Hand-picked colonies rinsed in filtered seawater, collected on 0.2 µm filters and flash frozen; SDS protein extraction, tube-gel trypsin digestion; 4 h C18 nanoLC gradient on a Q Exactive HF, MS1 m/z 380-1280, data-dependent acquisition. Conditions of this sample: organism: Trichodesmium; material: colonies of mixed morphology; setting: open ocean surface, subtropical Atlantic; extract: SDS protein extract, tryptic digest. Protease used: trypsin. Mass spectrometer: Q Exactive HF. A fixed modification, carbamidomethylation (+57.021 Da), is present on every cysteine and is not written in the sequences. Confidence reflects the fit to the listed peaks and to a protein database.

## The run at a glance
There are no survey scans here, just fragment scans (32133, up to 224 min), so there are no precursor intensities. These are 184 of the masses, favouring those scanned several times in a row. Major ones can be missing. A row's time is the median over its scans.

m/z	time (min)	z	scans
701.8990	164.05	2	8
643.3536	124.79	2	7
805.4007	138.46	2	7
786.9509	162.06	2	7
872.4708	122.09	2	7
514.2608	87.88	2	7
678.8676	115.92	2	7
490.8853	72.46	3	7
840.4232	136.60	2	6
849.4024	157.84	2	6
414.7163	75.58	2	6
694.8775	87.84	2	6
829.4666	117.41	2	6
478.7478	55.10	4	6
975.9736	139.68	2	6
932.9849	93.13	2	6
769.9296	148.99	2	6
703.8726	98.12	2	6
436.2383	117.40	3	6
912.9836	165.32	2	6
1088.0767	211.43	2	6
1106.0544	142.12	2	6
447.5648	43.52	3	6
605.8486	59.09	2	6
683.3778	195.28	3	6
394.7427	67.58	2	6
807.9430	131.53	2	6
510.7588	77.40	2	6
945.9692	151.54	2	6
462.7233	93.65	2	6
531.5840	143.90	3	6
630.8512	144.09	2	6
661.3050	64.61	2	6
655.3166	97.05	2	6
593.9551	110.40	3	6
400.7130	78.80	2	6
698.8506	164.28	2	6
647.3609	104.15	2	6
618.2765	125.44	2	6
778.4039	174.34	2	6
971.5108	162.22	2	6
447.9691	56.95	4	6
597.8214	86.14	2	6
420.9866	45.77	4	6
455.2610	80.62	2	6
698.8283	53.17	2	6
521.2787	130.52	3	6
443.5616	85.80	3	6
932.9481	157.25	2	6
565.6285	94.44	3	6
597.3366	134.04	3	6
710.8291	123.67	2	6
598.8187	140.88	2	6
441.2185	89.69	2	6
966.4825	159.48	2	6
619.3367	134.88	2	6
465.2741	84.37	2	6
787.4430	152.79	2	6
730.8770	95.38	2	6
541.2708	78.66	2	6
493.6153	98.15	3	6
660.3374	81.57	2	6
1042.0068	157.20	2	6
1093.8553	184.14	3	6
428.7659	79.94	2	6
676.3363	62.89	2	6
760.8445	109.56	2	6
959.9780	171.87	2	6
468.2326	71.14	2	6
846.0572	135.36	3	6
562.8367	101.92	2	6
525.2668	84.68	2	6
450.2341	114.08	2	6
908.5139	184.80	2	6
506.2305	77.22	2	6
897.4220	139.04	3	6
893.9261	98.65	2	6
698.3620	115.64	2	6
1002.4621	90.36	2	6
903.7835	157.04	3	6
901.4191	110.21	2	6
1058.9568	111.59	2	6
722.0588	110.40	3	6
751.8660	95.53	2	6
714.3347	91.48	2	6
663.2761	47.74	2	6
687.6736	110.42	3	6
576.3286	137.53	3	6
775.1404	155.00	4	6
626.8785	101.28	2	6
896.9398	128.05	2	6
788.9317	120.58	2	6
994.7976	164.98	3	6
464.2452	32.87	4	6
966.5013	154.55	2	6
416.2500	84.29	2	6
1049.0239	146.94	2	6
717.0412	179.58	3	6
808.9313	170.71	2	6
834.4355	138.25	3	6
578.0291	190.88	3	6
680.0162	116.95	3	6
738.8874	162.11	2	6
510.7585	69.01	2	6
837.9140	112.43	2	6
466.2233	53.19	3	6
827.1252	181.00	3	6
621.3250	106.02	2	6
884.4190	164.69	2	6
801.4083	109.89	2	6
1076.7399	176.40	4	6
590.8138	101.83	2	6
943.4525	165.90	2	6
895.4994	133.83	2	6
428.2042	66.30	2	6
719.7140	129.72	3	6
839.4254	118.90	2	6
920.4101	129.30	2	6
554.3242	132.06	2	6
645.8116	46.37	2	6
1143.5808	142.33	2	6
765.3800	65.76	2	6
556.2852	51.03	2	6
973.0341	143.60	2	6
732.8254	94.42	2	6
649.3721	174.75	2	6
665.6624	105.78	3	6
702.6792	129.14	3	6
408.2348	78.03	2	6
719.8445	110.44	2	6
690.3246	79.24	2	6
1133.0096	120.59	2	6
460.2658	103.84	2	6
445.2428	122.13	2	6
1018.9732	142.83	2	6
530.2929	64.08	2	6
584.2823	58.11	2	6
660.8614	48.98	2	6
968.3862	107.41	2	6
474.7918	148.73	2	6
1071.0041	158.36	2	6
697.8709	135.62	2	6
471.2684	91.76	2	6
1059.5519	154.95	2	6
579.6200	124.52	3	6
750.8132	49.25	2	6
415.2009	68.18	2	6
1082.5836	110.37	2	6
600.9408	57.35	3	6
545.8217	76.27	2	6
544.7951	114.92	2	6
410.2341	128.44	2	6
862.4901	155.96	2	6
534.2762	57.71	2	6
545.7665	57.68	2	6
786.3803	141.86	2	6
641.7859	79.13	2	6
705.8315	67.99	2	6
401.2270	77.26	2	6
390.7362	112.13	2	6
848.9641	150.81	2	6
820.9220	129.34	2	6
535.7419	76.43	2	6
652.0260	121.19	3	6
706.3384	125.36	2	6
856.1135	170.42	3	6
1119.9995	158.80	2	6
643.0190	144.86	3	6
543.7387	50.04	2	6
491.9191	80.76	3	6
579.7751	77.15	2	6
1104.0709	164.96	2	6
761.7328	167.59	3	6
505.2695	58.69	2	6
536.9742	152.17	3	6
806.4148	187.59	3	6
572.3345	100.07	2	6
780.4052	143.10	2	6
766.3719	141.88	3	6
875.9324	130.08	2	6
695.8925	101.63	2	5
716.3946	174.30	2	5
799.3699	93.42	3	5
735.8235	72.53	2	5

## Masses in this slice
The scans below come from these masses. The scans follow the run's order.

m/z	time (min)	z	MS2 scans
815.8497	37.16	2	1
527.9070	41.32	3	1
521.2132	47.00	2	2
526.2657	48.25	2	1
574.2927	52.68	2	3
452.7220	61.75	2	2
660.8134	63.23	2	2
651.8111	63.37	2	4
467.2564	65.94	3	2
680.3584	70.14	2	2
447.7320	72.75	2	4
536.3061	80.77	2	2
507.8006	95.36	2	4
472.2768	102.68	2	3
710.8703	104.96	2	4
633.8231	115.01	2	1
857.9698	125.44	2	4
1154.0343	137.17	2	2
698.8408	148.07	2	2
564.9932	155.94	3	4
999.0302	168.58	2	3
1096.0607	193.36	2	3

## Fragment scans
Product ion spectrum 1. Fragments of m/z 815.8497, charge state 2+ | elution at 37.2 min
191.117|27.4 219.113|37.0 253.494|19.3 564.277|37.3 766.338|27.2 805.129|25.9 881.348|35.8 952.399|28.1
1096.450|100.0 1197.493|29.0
First choice: AFAGSTGSADSDGGTSSR (very likely)
Ion assignments: 191.117 [a2]; 219.113 [b2]; 564.277 [y6]; 766.338 [y8]; 881.348 [y9]; 952.399 [b11]; 1096.450 [y12]; 1197.493 [y13]

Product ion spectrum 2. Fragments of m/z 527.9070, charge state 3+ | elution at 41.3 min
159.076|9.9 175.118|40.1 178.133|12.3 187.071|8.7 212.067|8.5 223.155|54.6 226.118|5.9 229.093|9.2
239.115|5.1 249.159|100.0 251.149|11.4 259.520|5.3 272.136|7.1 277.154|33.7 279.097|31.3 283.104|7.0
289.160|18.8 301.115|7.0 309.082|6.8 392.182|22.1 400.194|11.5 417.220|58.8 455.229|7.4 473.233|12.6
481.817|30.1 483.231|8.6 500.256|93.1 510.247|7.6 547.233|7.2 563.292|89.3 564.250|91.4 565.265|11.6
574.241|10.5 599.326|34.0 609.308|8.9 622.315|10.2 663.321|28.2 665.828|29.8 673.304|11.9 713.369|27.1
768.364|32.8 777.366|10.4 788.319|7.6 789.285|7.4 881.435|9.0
First choice: IYDANNNNVM[Oxidation]QNR (near certain)
Ion assignments: 159.076 [DA-CO internal]; 175.118 [y1]; 187.071 [DA internal]; 229.093 [NN internal]; 249.159 [a2]; 272.136 [y2-NH3]; 277.154 [b2]; 279.097 [YD internal]; 289.160 [y2]; 301.115 [DAN internal]; 392.182 [b3]; 400.194 [y3-NH3]; 417.220 [y3]; 500.256 [y4-CH4SO]; 547.233 [y4-NH3]; 564.250 [y4]; 599.326 [y5-CH4SO]; 663.321 [y5]; 713.369 [y6-CH4SO]; 777.366 [y6]; 788.319 [b7-NH3]

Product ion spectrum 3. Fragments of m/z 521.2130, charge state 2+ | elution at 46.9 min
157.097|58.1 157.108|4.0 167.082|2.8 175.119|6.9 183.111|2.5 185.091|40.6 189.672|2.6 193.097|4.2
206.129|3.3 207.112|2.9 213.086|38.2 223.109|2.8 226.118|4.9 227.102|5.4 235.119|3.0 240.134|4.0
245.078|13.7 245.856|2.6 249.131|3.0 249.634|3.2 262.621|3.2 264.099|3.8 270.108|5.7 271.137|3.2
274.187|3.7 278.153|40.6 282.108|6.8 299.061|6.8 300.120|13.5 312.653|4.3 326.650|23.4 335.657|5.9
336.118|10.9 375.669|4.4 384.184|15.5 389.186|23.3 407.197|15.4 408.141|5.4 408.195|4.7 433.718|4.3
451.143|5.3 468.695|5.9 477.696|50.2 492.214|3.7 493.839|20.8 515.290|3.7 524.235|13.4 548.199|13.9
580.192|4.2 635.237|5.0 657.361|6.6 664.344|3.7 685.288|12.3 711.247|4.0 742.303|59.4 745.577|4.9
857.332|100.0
First choice: AP[Oxidation]DGYDEMK (toss-up)
Ion assignments: 157.097 [a2]; 167.082 [b2-H2O]; 185.091 [b2]; 245.078 [DE internal]; 278.153 [y2]; 282.108 [b3-H2O]; 300.120 [b3]; 336.118 [DGY internal]; 389.186 [y3-H2O]; 407.197 [y3]; 408.141 [YDE internal]; 451.143 [DGYD internal]; 635.237 [b6]; 685.288 [y5]; 742.303 [y6]; 857.332 [y7]

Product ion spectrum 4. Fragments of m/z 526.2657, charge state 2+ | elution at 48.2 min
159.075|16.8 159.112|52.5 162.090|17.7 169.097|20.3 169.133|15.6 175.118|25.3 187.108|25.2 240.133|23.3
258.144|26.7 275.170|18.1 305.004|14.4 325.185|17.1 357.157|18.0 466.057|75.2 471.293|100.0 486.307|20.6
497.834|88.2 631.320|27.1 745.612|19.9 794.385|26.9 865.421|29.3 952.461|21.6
First choice: VSAYCPVQK (near certain)
Ion assignments: 159.075 [SA internal]; 159.112 [a2]; 169.097 [b2-H2O]; 187.108 [b2]; 240.133 [b3-H2O]; 258.144 [b3]; 275.170 [y2]; 325.185 [PVQ internal]; 357.157 [CPV internal]; 471.293 [y4]; 631.320 [y5]; 794.385 [y6]; 865.421 [y7]; 952.461 [y8]

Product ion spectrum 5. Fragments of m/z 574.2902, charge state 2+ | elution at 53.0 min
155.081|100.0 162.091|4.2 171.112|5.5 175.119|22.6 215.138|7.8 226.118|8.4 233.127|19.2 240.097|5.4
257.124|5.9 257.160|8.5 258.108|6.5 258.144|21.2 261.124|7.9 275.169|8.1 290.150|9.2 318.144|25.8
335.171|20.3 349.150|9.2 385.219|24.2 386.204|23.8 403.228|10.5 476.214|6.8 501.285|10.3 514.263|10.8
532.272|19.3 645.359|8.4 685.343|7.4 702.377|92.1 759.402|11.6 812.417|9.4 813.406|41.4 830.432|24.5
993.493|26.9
First choice: GPYQGLEQQK (near certain)
Ion assignments: 155.081 [b2]; 171.112 [GL internal]; 233.127 [PY-CO internal]; 240.097 [EQ-H2O internal]; 257.124 [QQ internal]; 257.160 [y2-H2O]; 258.108 [EQ internal]; 258.144 [y2-NH3]; 261.124 [PY internal]; 275.169 [y2]; 290.150 [a3]; 318.144 [b3]; 349.150 [YQG internal]; 385.219 [y3-H2O]; 386.204 [y3-NH3]; 403.228 [y3]; 514.263 [y4-H2O]; 532.272 [y4]; 645.359 [y5]; 685.343 [y6-NH3]; 702.377 [y6]; 812.417 [y7-H2O]; 813.406 [y7-NH3]; 830.432 [y7]; 993.493 [y8]

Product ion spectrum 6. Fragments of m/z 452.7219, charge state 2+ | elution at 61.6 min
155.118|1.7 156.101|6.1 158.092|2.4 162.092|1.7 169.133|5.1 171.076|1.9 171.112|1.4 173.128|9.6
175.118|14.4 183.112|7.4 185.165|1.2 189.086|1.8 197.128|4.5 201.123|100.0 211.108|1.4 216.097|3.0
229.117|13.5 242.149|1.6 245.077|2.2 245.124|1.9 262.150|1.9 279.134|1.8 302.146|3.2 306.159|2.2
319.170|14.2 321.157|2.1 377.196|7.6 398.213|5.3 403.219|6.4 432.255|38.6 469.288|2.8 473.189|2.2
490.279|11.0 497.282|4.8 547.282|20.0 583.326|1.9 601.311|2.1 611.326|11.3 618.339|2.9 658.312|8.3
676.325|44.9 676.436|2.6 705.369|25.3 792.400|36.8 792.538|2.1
First choice: DLEDLGSR (near certain)
Ion assignments: 158.092 [y1-NH3]; 171.112 [LG internal]; 175.118 [y1]; 201.123 [a2]; 211.108 [b2-H2O]; 229.117 [b2]; 245.077 [ED internal]; 245.124 [y2-NH3]; 262.150 [y2]; 302.146 [y3-NH3]; 319.170 [y3]; 432.255 [y4]; 473.189 [b4]; 547.282 [y5]; 658.312 [y6-H2O]; 676.325 [y6]

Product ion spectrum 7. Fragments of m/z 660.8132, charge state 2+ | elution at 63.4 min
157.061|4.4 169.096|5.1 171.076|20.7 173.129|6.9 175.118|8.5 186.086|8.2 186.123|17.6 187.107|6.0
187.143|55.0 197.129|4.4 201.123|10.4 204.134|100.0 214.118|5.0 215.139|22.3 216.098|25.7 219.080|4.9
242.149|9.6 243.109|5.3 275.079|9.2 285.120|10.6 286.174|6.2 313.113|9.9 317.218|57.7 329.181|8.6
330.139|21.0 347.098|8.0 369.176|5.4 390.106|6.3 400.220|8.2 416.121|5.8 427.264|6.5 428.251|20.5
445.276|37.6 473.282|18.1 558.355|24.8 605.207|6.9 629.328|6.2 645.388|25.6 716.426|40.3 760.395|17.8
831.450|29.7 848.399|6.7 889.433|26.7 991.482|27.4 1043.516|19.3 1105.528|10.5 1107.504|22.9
First choice: SGANCDASIQIGK (near certain)
Ion assignments: 173.129 [SI-CO internal]; 186.086 [AN internal]; 186.123 [y2-H2O]; 187.107 [y2-NH3]; 201.123 [SI internal]; 204.134 [y2]; 216.098 [b3]; 242.149 [IQ internal]; 243.109 [GAN internal]; 275.079 [NC internal]; 313.113 [b4-NH3]; 317.218 [y3]; 329.181 [SIQ internal]; 330.139 [b4]; 347.098 [CDA internal]; 390.106 [NCD internal]; 400.220 [ASIQ internal]; 427.264 [y4-H2O]; 428.251 [y4-NH3]; 445.276 [y4]; 558.355 [y5]; 645.388 [y6]; 716.426 [y7]; 831.450 [y8]; 991.482 [y9]; 1105.528 [y10]

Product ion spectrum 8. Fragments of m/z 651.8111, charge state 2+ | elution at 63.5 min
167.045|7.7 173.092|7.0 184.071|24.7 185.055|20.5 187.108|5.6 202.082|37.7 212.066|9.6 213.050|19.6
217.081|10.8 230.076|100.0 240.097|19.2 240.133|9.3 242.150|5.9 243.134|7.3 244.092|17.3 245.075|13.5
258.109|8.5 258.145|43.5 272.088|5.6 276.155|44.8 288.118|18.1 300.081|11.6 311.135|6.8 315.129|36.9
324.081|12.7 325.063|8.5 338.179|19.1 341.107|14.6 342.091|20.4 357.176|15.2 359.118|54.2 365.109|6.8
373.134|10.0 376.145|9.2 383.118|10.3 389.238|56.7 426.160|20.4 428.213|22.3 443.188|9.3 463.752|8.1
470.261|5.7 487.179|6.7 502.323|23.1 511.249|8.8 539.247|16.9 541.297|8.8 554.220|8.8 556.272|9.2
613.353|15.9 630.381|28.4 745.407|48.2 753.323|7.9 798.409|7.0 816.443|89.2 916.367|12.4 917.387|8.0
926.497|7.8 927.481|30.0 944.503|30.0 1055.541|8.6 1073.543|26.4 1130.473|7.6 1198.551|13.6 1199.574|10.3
First choice: NDEQADQIIEK (near certain)
Ion assignments: 202.082 [a2]; 212.066 [b2-H2O]; 213.050 [b2-NH3]; 217.081 [DE-CO internal]; 230.076 [b2]; 240.097 [EQ-H2O internal]; 242.150 [QI internal]; 243.134 [IE internal]; 244.092 [DQ internal]; 245.075 [DE internal]; 258.109 [EQ internal]; 258.145 [y2-H2O]; 276.155 [y2]; 315.129 [QAD internal]; 341.107 [b3-H2O]; 342.091 [b3-NH3]; 357.176 [DQI internal]; 359.118 [b3]; 373.134 [DEQ internal]; 389.238 [y3]; 428.213 [ADQI internal]; 443.188 [QADQ internal]; 463.752 [y8-H2O²⁺]; 470.261 [DQII internal]; 487.179 [b4]; 502.323 [y4]; 613.353 [y5-NH3]; 630.381 [y5]; 745.407 [y6]; 816.443 [y7]; 926.497 [y8-H2O]; 927.481 [y8-NH3]; 944.503 [y8]; 1055.541 [y9-H2O]; 1073.543 [y9]

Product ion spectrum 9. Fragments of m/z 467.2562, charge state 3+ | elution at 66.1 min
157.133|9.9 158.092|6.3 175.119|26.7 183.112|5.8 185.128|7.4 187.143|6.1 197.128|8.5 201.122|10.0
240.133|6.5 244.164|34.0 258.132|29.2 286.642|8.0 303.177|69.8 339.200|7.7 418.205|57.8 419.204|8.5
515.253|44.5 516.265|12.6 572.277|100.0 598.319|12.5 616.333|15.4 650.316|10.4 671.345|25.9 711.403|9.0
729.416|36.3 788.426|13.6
First choice: KEVTASLVGPDAGR (near certain)
Ion assignments: 158.092 [y1-NH3]; 175.119 [y1]; 183.112 [VT-H2O internal]; 201.122 [VT internal]; 240.133 [b2-H2O]; 258.132 [y5²⁺]; 286.642 [y6²⁺]; 303.177 [y3]; 339.200 [b3-H2O]; 418.205 [y4]; 515.253 [y5]; 572.277 [y6]; 598.319 [b6-H2O]; 616.333 [b6]; 671.345 [y7]; 711.403 [b7-H2O]; 729.416 [b7]

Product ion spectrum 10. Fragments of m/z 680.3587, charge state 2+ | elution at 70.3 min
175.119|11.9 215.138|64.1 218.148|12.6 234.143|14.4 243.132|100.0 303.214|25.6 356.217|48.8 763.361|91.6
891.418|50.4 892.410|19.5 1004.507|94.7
First choice: ELLLQSEEDRK (near certain)
Ion assignments: 215.138 [a2]; 243.132 [b2]; 303.214 [y2]; 356.217 [b3]; 763.361 [y6]; 891.418 [y7]; 1004.507 [y8]

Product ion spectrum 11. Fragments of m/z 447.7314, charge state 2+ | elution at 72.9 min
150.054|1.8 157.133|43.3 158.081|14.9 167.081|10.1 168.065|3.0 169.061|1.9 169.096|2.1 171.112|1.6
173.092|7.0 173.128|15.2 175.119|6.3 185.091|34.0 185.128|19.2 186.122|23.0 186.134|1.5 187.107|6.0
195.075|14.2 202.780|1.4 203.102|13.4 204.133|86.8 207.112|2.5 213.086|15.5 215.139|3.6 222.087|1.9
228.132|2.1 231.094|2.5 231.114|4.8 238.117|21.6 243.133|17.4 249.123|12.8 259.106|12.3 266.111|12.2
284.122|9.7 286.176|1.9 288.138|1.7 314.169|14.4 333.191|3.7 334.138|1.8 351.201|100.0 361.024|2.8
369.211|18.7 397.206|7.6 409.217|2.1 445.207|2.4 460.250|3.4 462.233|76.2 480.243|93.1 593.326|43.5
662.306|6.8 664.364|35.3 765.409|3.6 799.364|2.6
First choice: ETAIEFGK (near certain)
Ion assignments: 157.133 [AI-CO internal]; 173.092 [TA internal]; 185.128 [AI internal]; 186.122 [y2-H2O]; 187.107 [y2-NH3]; 203.102 [a2]; 204.133 [y2]; 213.086 [b2-H2O]; 215.139 [IE-CO internal]; 231.094 [b2]; 243.133 [IE internal]; 284.122 [b3-H2O]; 286.176 [TAI internal]; 314.169 [AIE internal]; 333.191 [y3-H2O]; 334.138 [EFG internal]; 351.201 [y3]; 397.206 [b4-H2O]; 462.233 [y4-H2O]; 480.243 [y4]; 593.326 [y5]; 664.364 [y6]; 765.409 [y7]

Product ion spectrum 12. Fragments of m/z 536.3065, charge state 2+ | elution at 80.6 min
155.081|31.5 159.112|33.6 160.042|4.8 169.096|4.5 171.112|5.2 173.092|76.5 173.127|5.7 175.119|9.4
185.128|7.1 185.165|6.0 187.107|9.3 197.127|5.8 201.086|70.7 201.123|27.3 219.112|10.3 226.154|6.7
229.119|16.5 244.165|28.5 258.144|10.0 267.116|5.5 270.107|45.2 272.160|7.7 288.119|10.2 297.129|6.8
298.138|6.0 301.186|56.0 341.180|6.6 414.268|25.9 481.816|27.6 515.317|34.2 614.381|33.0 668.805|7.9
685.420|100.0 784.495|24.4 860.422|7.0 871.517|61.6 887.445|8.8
First choice: AESVAVTLGPK (near certain)
Ion assignments: 155.081 [GP internal]; 159.112 [SV-CO internal]; 169.096 [SV-H2O internal]; 171.112 [VA internal]; 173.092 [a2]; 173.127 [VT-CO internal]; 187.107 [SV internal]; 201.086 [b2]; 201.123 [VT internal]; 226.154 [y2-H2O]; 244.165 [y2]; 258.144 [SVA internal]; 270.107 [b3-H2O]; 272.160 [AVT internal]; 288.119 [b3]; 301.186 [y3]; 414.268 [y4]; 515.317 [y5]; 614.381 [y6]; 685.420 [y7]; 784.495 [y8]; 871.517 [y9]

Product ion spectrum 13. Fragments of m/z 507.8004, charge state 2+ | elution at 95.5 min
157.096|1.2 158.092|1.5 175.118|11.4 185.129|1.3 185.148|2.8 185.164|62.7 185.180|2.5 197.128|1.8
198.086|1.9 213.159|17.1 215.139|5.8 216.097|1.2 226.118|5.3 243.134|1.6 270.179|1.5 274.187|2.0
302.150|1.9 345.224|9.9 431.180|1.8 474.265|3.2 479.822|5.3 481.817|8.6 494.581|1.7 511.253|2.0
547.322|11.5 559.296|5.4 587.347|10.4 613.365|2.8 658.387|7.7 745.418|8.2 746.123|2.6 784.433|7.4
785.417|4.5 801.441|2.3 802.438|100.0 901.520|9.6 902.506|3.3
First choice: LVGSALEAVR (near certain)
Ion assignments: 157.096 [VG internal]; 158.092 [y1-NH3]; 175.118 [y1]; 185.129 [AL internal]; 185.164 [a2]; 198.086 [GSA-H2O internal]; 213.159 [b2]; 215.139 [LE-CO internal]; 216.097 [GSA internal]; 243.134 [LE internal]; 270.179 [b3]; 274.187 [y2]; 345.224 [y3]; 474.265 [y4]; 587.347 [y5]; 658.387 [y6]; 745.418 [y7]; 784.433 [y8-H2O]; 785.417 [y8-NH3]; 802.438 [y8]

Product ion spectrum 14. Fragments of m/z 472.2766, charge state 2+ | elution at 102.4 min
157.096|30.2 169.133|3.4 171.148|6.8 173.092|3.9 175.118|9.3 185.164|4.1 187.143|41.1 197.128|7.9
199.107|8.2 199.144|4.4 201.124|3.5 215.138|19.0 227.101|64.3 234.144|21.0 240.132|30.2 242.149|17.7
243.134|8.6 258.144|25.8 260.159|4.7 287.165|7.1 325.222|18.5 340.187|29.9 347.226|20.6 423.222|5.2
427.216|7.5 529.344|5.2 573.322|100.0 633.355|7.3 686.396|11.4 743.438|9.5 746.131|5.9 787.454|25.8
First choice: GVTLPEISK (near certain)
Ion assignments: 157.096 [b2]; 187.143 [TL-CO internal]; 197.128 [TL-H2O internal]; 199.107 [PE-CO internal]; 201.124 [VT internal]; 215.138 [TL internal]; 227.101 [PE internal]; 234.144 [y2]; 240.132 [b3-H2O]; 243.134 [EI internal]; 258.144 [b3]; 287.165 [y5²⁺]; 340.187 [LPE internal]; 347.226 [y3]; 427.216 [PEIS internal]; 573.322 [y5]; 787.454 [y7]

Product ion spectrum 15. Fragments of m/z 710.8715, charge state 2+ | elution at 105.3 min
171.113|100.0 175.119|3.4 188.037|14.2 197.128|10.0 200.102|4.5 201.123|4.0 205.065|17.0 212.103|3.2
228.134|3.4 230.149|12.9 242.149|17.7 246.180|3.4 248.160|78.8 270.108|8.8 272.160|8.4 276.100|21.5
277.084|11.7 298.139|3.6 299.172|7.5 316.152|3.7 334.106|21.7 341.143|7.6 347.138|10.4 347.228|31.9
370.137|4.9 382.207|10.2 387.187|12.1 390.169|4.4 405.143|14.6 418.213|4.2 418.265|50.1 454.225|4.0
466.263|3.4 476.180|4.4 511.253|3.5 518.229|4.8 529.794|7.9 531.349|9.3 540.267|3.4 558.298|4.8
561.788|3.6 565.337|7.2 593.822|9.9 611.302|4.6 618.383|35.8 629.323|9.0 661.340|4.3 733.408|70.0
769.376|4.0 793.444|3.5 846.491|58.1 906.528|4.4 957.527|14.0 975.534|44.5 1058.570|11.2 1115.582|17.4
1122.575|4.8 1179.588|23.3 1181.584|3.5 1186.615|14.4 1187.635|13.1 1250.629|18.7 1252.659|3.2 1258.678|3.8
First choice: VAAGM[Oxidation]ELDSIAVTK (near certain)
Ion assignments: 171.113 [b2]; 200.102 [AAG internal]; 201.123 [SI internal]; 205.065 [GM[Oxidation] internal]; 230.149 [y2-H2O]; 242.149 [b3]; 248.160 [y2]; 272.160 [SIA internal]; 276.100 [AGM[Oxidation] internal]; 277.084 [M[Oxidation]E internal]; 298.139 [LDS-H2O internal]; 299.172 [b4]; 316.152 [LDS internal]; 334.106 [GM[Oxidation]E internal]; 347.138 [AAGM[Oxidation] internal]; 347.228 [y3]; 382.207 [b5-CH4SO]; 387.187 [DSIA internal]; 390.169 [M[Oxidation]EL internal]; 405.143 [AGM[Oxidation]E internal]; 418.265 [y4]; 511.253 [b6-CH4SO]; 531.349 [y5]; 561.788 [y10²⁺]; 618.383 [y6]; 661.340 [y13²⁺]; 733.408 [y7]; 846.491 [y8]; 957.527 [y9-H2O]; 975.534 [y9]; 1058.570 [y10-CH4SO]; 1122.575 [y10]; 1179.588 [y11]; 1250.629 [y12]

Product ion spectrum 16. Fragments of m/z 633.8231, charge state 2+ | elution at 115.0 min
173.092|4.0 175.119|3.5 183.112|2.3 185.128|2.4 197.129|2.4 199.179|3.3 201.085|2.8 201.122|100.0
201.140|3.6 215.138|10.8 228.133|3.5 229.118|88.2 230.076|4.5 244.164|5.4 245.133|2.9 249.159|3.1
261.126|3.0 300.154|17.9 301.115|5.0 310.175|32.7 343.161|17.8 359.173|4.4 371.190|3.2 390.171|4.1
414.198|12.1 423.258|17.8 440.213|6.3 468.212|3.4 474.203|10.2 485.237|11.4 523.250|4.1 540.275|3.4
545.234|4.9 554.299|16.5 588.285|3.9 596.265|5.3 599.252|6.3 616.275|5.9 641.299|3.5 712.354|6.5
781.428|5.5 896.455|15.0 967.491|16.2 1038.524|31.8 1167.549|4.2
First choice: VEAADNLMIYK (near certain)
Ion assignments: 173.092 [EA-CO internal]; 201.085 [EA internal]; 201.122 [a2]; 228.133 [NL internal]; 229.118 [b2]; 230.076 [DN internal]; 245.133 [LM internal]; 300.154 [b3]; 301.115 [ADN internal]; 310.175 [y2]; 343.161 [DNL internal]; 359.173 [NLM internal]; 371.190 [b4]; 414.198 [ADNL internal]; 423.258 [y3]; 440.213 [y7-NH3²⁺]; 468.212 [b5-H2O]; 474.203 [DNLM internal]; 554.299 [y4]; 781.428 [y6]; 896.455 [y7]; 967.491 [y8]; 1038.524 [y9]; 1167.549 [y10]

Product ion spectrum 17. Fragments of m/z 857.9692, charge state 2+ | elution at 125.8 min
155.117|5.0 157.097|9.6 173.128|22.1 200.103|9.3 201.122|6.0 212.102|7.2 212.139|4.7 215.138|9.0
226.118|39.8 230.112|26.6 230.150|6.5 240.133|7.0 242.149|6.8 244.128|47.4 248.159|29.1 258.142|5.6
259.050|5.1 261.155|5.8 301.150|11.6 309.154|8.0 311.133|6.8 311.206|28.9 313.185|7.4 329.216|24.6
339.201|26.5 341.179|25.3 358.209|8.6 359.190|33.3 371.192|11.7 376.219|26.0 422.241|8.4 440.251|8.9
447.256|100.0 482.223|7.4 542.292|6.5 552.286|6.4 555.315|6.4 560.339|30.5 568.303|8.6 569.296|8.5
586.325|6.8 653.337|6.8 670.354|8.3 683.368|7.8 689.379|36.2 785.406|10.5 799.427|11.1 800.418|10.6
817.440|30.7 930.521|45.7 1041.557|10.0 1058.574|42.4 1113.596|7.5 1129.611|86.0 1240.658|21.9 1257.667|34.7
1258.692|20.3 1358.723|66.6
First choice: VGSITQAQLQEIAQTK (near certain)
Ion assignments: 157.097 [b2]; 173.128 [SI-CO internal]; 200.103 [QA internal]; 201.122 [SI internal]; 212.102 [TQ-H2O internal]; 215.138 [IT internal]; 226.118 [b3-H2O]; 230.112 [TQ internal]; 230.150 [y2-H2O]; 240.133 [GSI-H2O internal]; 242.149 [QL internal]; 244.128 [b3]; 248.159 [y2]; 258.142 [GSI internal]; 301.150 [TQA internal]; 313.185 [AQL internal]; 339.201 [b4-H2O]; 358.209 [y3-H2O]; 359.190 [y3-NH3]; 371.192 [LQE internal]; 376.219 [y3]; 440.251 [b5-H2O]; 447.256 [y4]; 560.339 [y5]; 568.303 [b6-H2O]; 569.296 [b6-NH3]; 586.325 [b6]; 689.379 [y6]; 785.406 [b8]; 799.427 [y7-H2O]; 800.418 [y7-NH3]; 817.440 [y7]; 930.521 [y8]; 1041.557 [y9-NH3]; 1058.574 [y9]; 1129.611 [y10]; 1240.658 [y11-NH3]; 1257.667 [y11]; 1358.723 [y12]

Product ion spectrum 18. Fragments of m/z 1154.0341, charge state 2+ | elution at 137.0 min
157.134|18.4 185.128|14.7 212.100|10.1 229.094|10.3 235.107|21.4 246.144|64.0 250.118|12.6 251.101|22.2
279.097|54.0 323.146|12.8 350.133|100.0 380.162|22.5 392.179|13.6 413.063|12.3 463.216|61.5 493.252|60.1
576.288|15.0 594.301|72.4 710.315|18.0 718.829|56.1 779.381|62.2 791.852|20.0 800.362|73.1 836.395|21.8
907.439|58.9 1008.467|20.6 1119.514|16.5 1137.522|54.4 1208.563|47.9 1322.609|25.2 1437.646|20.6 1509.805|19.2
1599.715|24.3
First choice: ANHGITGQGATEANNYIDYAIN (near certain)
Ion assignments: 157.134 [AI-CO internal]; 185.128 [AI internal]; 229.094 [NN internal]; 235.107 [YA internal]; 246.144 [y2]; 251.101 [DY-CO internal]; 279.097 [DY internal]; 323.146 [b3]; 350.133 [DYA internal]; 392.179 [YID internal]; 463.216 [y4-NH3]; 493.252 [b5]; 576.288 [b6-H2O]; 594.301 [b6]; 710.315 [b15-NH3²⁺]; 718.829 [b15²⁺]; 779.381 [b8]; 791.852 [b16-NH3²⁺]; 800.362 [b16²⁺]; 836.395 [b9]; 907.439 [b10]; 1119.514 [b12-H2O]; 1137.522 [b12]; 1208.563 [b13]; 1322.609 [b14]; 1599.715 [b16]

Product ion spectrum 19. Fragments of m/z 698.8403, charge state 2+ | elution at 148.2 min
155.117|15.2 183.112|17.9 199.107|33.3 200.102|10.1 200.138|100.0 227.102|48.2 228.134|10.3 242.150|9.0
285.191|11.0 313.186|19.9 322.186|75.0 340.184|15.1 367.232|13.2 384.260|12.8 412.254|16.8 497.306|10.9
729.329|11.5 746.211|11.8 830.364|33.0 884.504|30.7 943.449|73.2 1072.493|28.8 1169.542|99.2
First choice: NIPELTYEDFR (near certain)
Ion assignments: 199.107 [PE-CO internal]; 200.138 [a2]; 227.102 [PE internal]; 228.134 [b2]; 322.186 [y2]; 340.184 [IPE internal]; 830.364 [y6]; 943.449 [y7]; 1072.493 [y8]; 1169.542 [y9]

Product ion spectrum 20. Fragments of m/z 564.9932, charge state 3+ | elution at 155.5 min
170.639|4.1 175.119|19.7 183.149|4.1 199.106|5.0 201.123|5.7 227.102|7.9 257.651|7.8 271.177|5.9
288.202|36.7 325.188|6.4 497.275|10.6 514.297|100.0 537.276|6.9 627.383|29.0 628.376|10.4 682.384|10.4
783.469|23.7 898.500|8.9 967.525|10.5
First choice: no peptide assigned

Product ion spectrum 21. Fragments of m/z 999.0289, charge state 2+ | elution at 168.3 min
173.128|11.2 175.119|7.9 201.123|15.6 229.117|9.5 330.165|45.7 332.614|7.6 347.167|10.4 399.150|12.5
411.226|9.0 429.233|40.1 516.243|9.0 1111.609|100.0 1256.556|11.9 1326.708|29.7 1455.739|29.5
First choice: TVDLIESQPVVENLIGDR (very likely)
Ion assignments: 173.128 [a2]; 175.119 [y1]; 201.123 [b2]; 229.117 [DL internal]; 330.165 [IES internal]; 347.167 [y3]; 411.226 [b4-H2O]; 429.233 [b4]; 1111.609 [y10]; 1326.708 [y12]; 1455.739 [y13]

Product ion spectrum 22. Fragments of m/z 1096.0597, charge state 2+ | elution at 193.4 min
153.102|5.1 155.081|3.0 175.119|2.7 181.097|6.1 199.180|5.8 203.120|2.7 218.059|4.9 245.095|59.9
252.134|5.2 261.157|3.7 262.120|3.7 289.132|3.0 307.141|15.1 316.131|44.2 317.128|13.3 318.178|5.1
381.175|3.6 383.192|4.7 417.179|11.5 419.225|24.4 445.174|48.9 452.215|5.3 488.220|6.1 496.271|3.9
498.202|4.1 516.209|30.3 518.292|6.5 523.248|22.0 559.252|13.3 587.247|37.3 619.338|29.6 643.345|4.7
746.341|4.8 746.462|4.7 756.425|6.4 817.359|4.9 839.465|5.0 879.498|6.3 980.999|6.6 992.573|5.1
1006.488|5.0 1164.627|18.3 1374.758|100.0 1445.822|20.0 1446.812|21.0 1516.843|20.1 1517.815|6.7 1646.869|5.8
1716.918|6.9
First choice: VMPM[Oxidation]AEAAPLGDLFITVTGNK (very likely)
Ion assignments: 203.120 [a2]; 261.157 [y2]; 316.131 [PM[Oxidation]A internal]; 318.178 [y3]; 383.192 [PLGD internal]; 419.225 [y4]; 445.174 [PM[Oxidation]AE internal]; 516.209 [PM[Oxidation]AEA internal]; 518.292 [y5]; 587.247 [PM[Oxidation]AEAA internal]; 619.338 [y6]; 643.345 [PLGDLF internal]; 817.359 [b8]; 879.498 [y8]; 980.999 [y19²⁺]; 992.573 [y9]; 1164.627 [y11]; 1374.758 [y13]; 1445.822 [y14]; 1516.843 [y15]; 1716.918 [y17]

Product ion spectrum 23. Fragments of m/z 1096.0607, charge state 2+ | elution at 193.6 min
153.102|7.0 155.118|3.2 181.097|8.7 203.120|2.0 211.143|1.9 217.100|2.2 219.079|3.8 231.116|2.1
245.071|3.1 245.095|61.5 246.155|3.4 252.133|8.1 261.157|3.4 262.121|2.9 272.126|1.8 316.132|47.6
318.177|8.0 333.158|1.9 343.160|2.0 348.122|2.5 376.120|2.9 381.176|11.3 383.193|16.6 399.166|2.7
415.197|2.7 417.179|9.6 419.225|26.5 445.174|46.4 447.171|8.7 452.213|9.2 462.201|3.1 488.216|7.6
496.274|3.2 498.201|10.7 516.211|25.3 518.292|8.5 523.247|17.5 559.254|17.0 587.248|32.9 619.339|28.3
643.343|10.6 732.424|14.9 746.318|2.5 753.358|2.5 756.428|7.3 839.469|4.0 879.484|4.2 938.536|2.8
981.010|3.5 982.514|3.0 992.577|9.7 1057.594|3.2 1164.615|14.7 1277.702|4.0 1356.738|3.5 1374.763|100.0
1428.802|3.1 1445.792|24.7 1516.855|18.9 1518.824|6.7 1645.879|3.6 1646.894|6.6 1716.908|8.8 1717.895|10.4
The same precursor as scan 22 and at about the same time. Shared peaks include scan 22's y8, y9, y11, y13, y14, y15, y17 and y19²⁺.
First choice: VMPM[Oxidation]AEAAPLGDLFITVTGNK (near certain)
Ion assignments: 203.120 [a2]; 231.116 [b2]; 261.157 [y2]; 272.126 [AEA internal]; 316.132 [PM[Oxidation]A internal]; 318.177 [y3]; 343.160 [AEAA internal]; 348.122 [M[Oxidation]AE internal]; 383.193 [PLGD internal]; 419.225 [y4]; 445.174 [PM[Oxidation]AE internal]; 447.171 [MPM[Oxidation]A internal]; 496.274 [PLGDL internal]; 516.211 [PM[Oxidation]AEA internal]; 518.292 [y5]; 587.248 [PM[Oxidation]AEAA internal]; 619.339 [y6]; 643.343 [PLGDLF internal]; 732.424 [y7]; 746.318 [b7]; 753.358 [b8-CH4SO]; 879.484 [y8]; 981.010 [y19²⁺]; 992.577 [y9]; 1164.615 [y11]; 1277.702 [y12]; 1356.738 [y13-H2O]; 1374.763 [y13]; 1445.792 [y14]; 1516.855 [y15]; 1645.879 [y16]; 1646.894 [y16 isotope]; 1716.908 [y17]

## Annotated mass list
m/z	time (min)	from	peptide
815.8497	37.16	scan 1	AFAGSTGSADSDGGTSSR
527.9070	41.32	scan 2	IYDANNNNVM[Oxidation]QNR
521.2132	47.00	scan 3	AP[Oxidation]DGYDEMK (only a guess)
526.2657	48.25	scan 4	VSAYCPVQK
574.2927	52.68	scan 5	GPYQGLEQQK
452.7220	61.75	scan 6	DLEDLGSR
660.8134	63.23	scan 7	SGANCDASIQIGK
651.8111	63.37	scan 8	NDEQADQIIEK
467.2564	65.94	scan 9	KEVTASLVGPDAGR
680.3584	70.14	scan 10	ELLLQSEEDRK
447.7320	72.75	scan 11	ETAIEFGK
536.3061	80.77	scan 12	AESVAVTLGPK
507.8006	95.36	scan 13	LVGSALEAVR
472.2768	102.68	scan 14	GVTLPEISK
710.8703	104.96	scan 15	VAAGM[Oxidation]ELDSIAVTK
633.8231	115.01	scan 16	VEAADNLMIYK
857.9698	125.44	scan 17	VGSITQAQLQEIAQTK
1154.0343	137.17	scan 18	ANHGITGQGATEANNYIDYAIN
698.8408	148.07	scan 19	NIPELTYEDFR
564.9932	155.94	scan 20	not assigned
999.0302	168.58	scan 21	TVDLIESQPVVENLIGDR
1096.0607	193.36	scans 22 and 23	VMPM[Oxidation]AEAAPLGDLFITVTGNK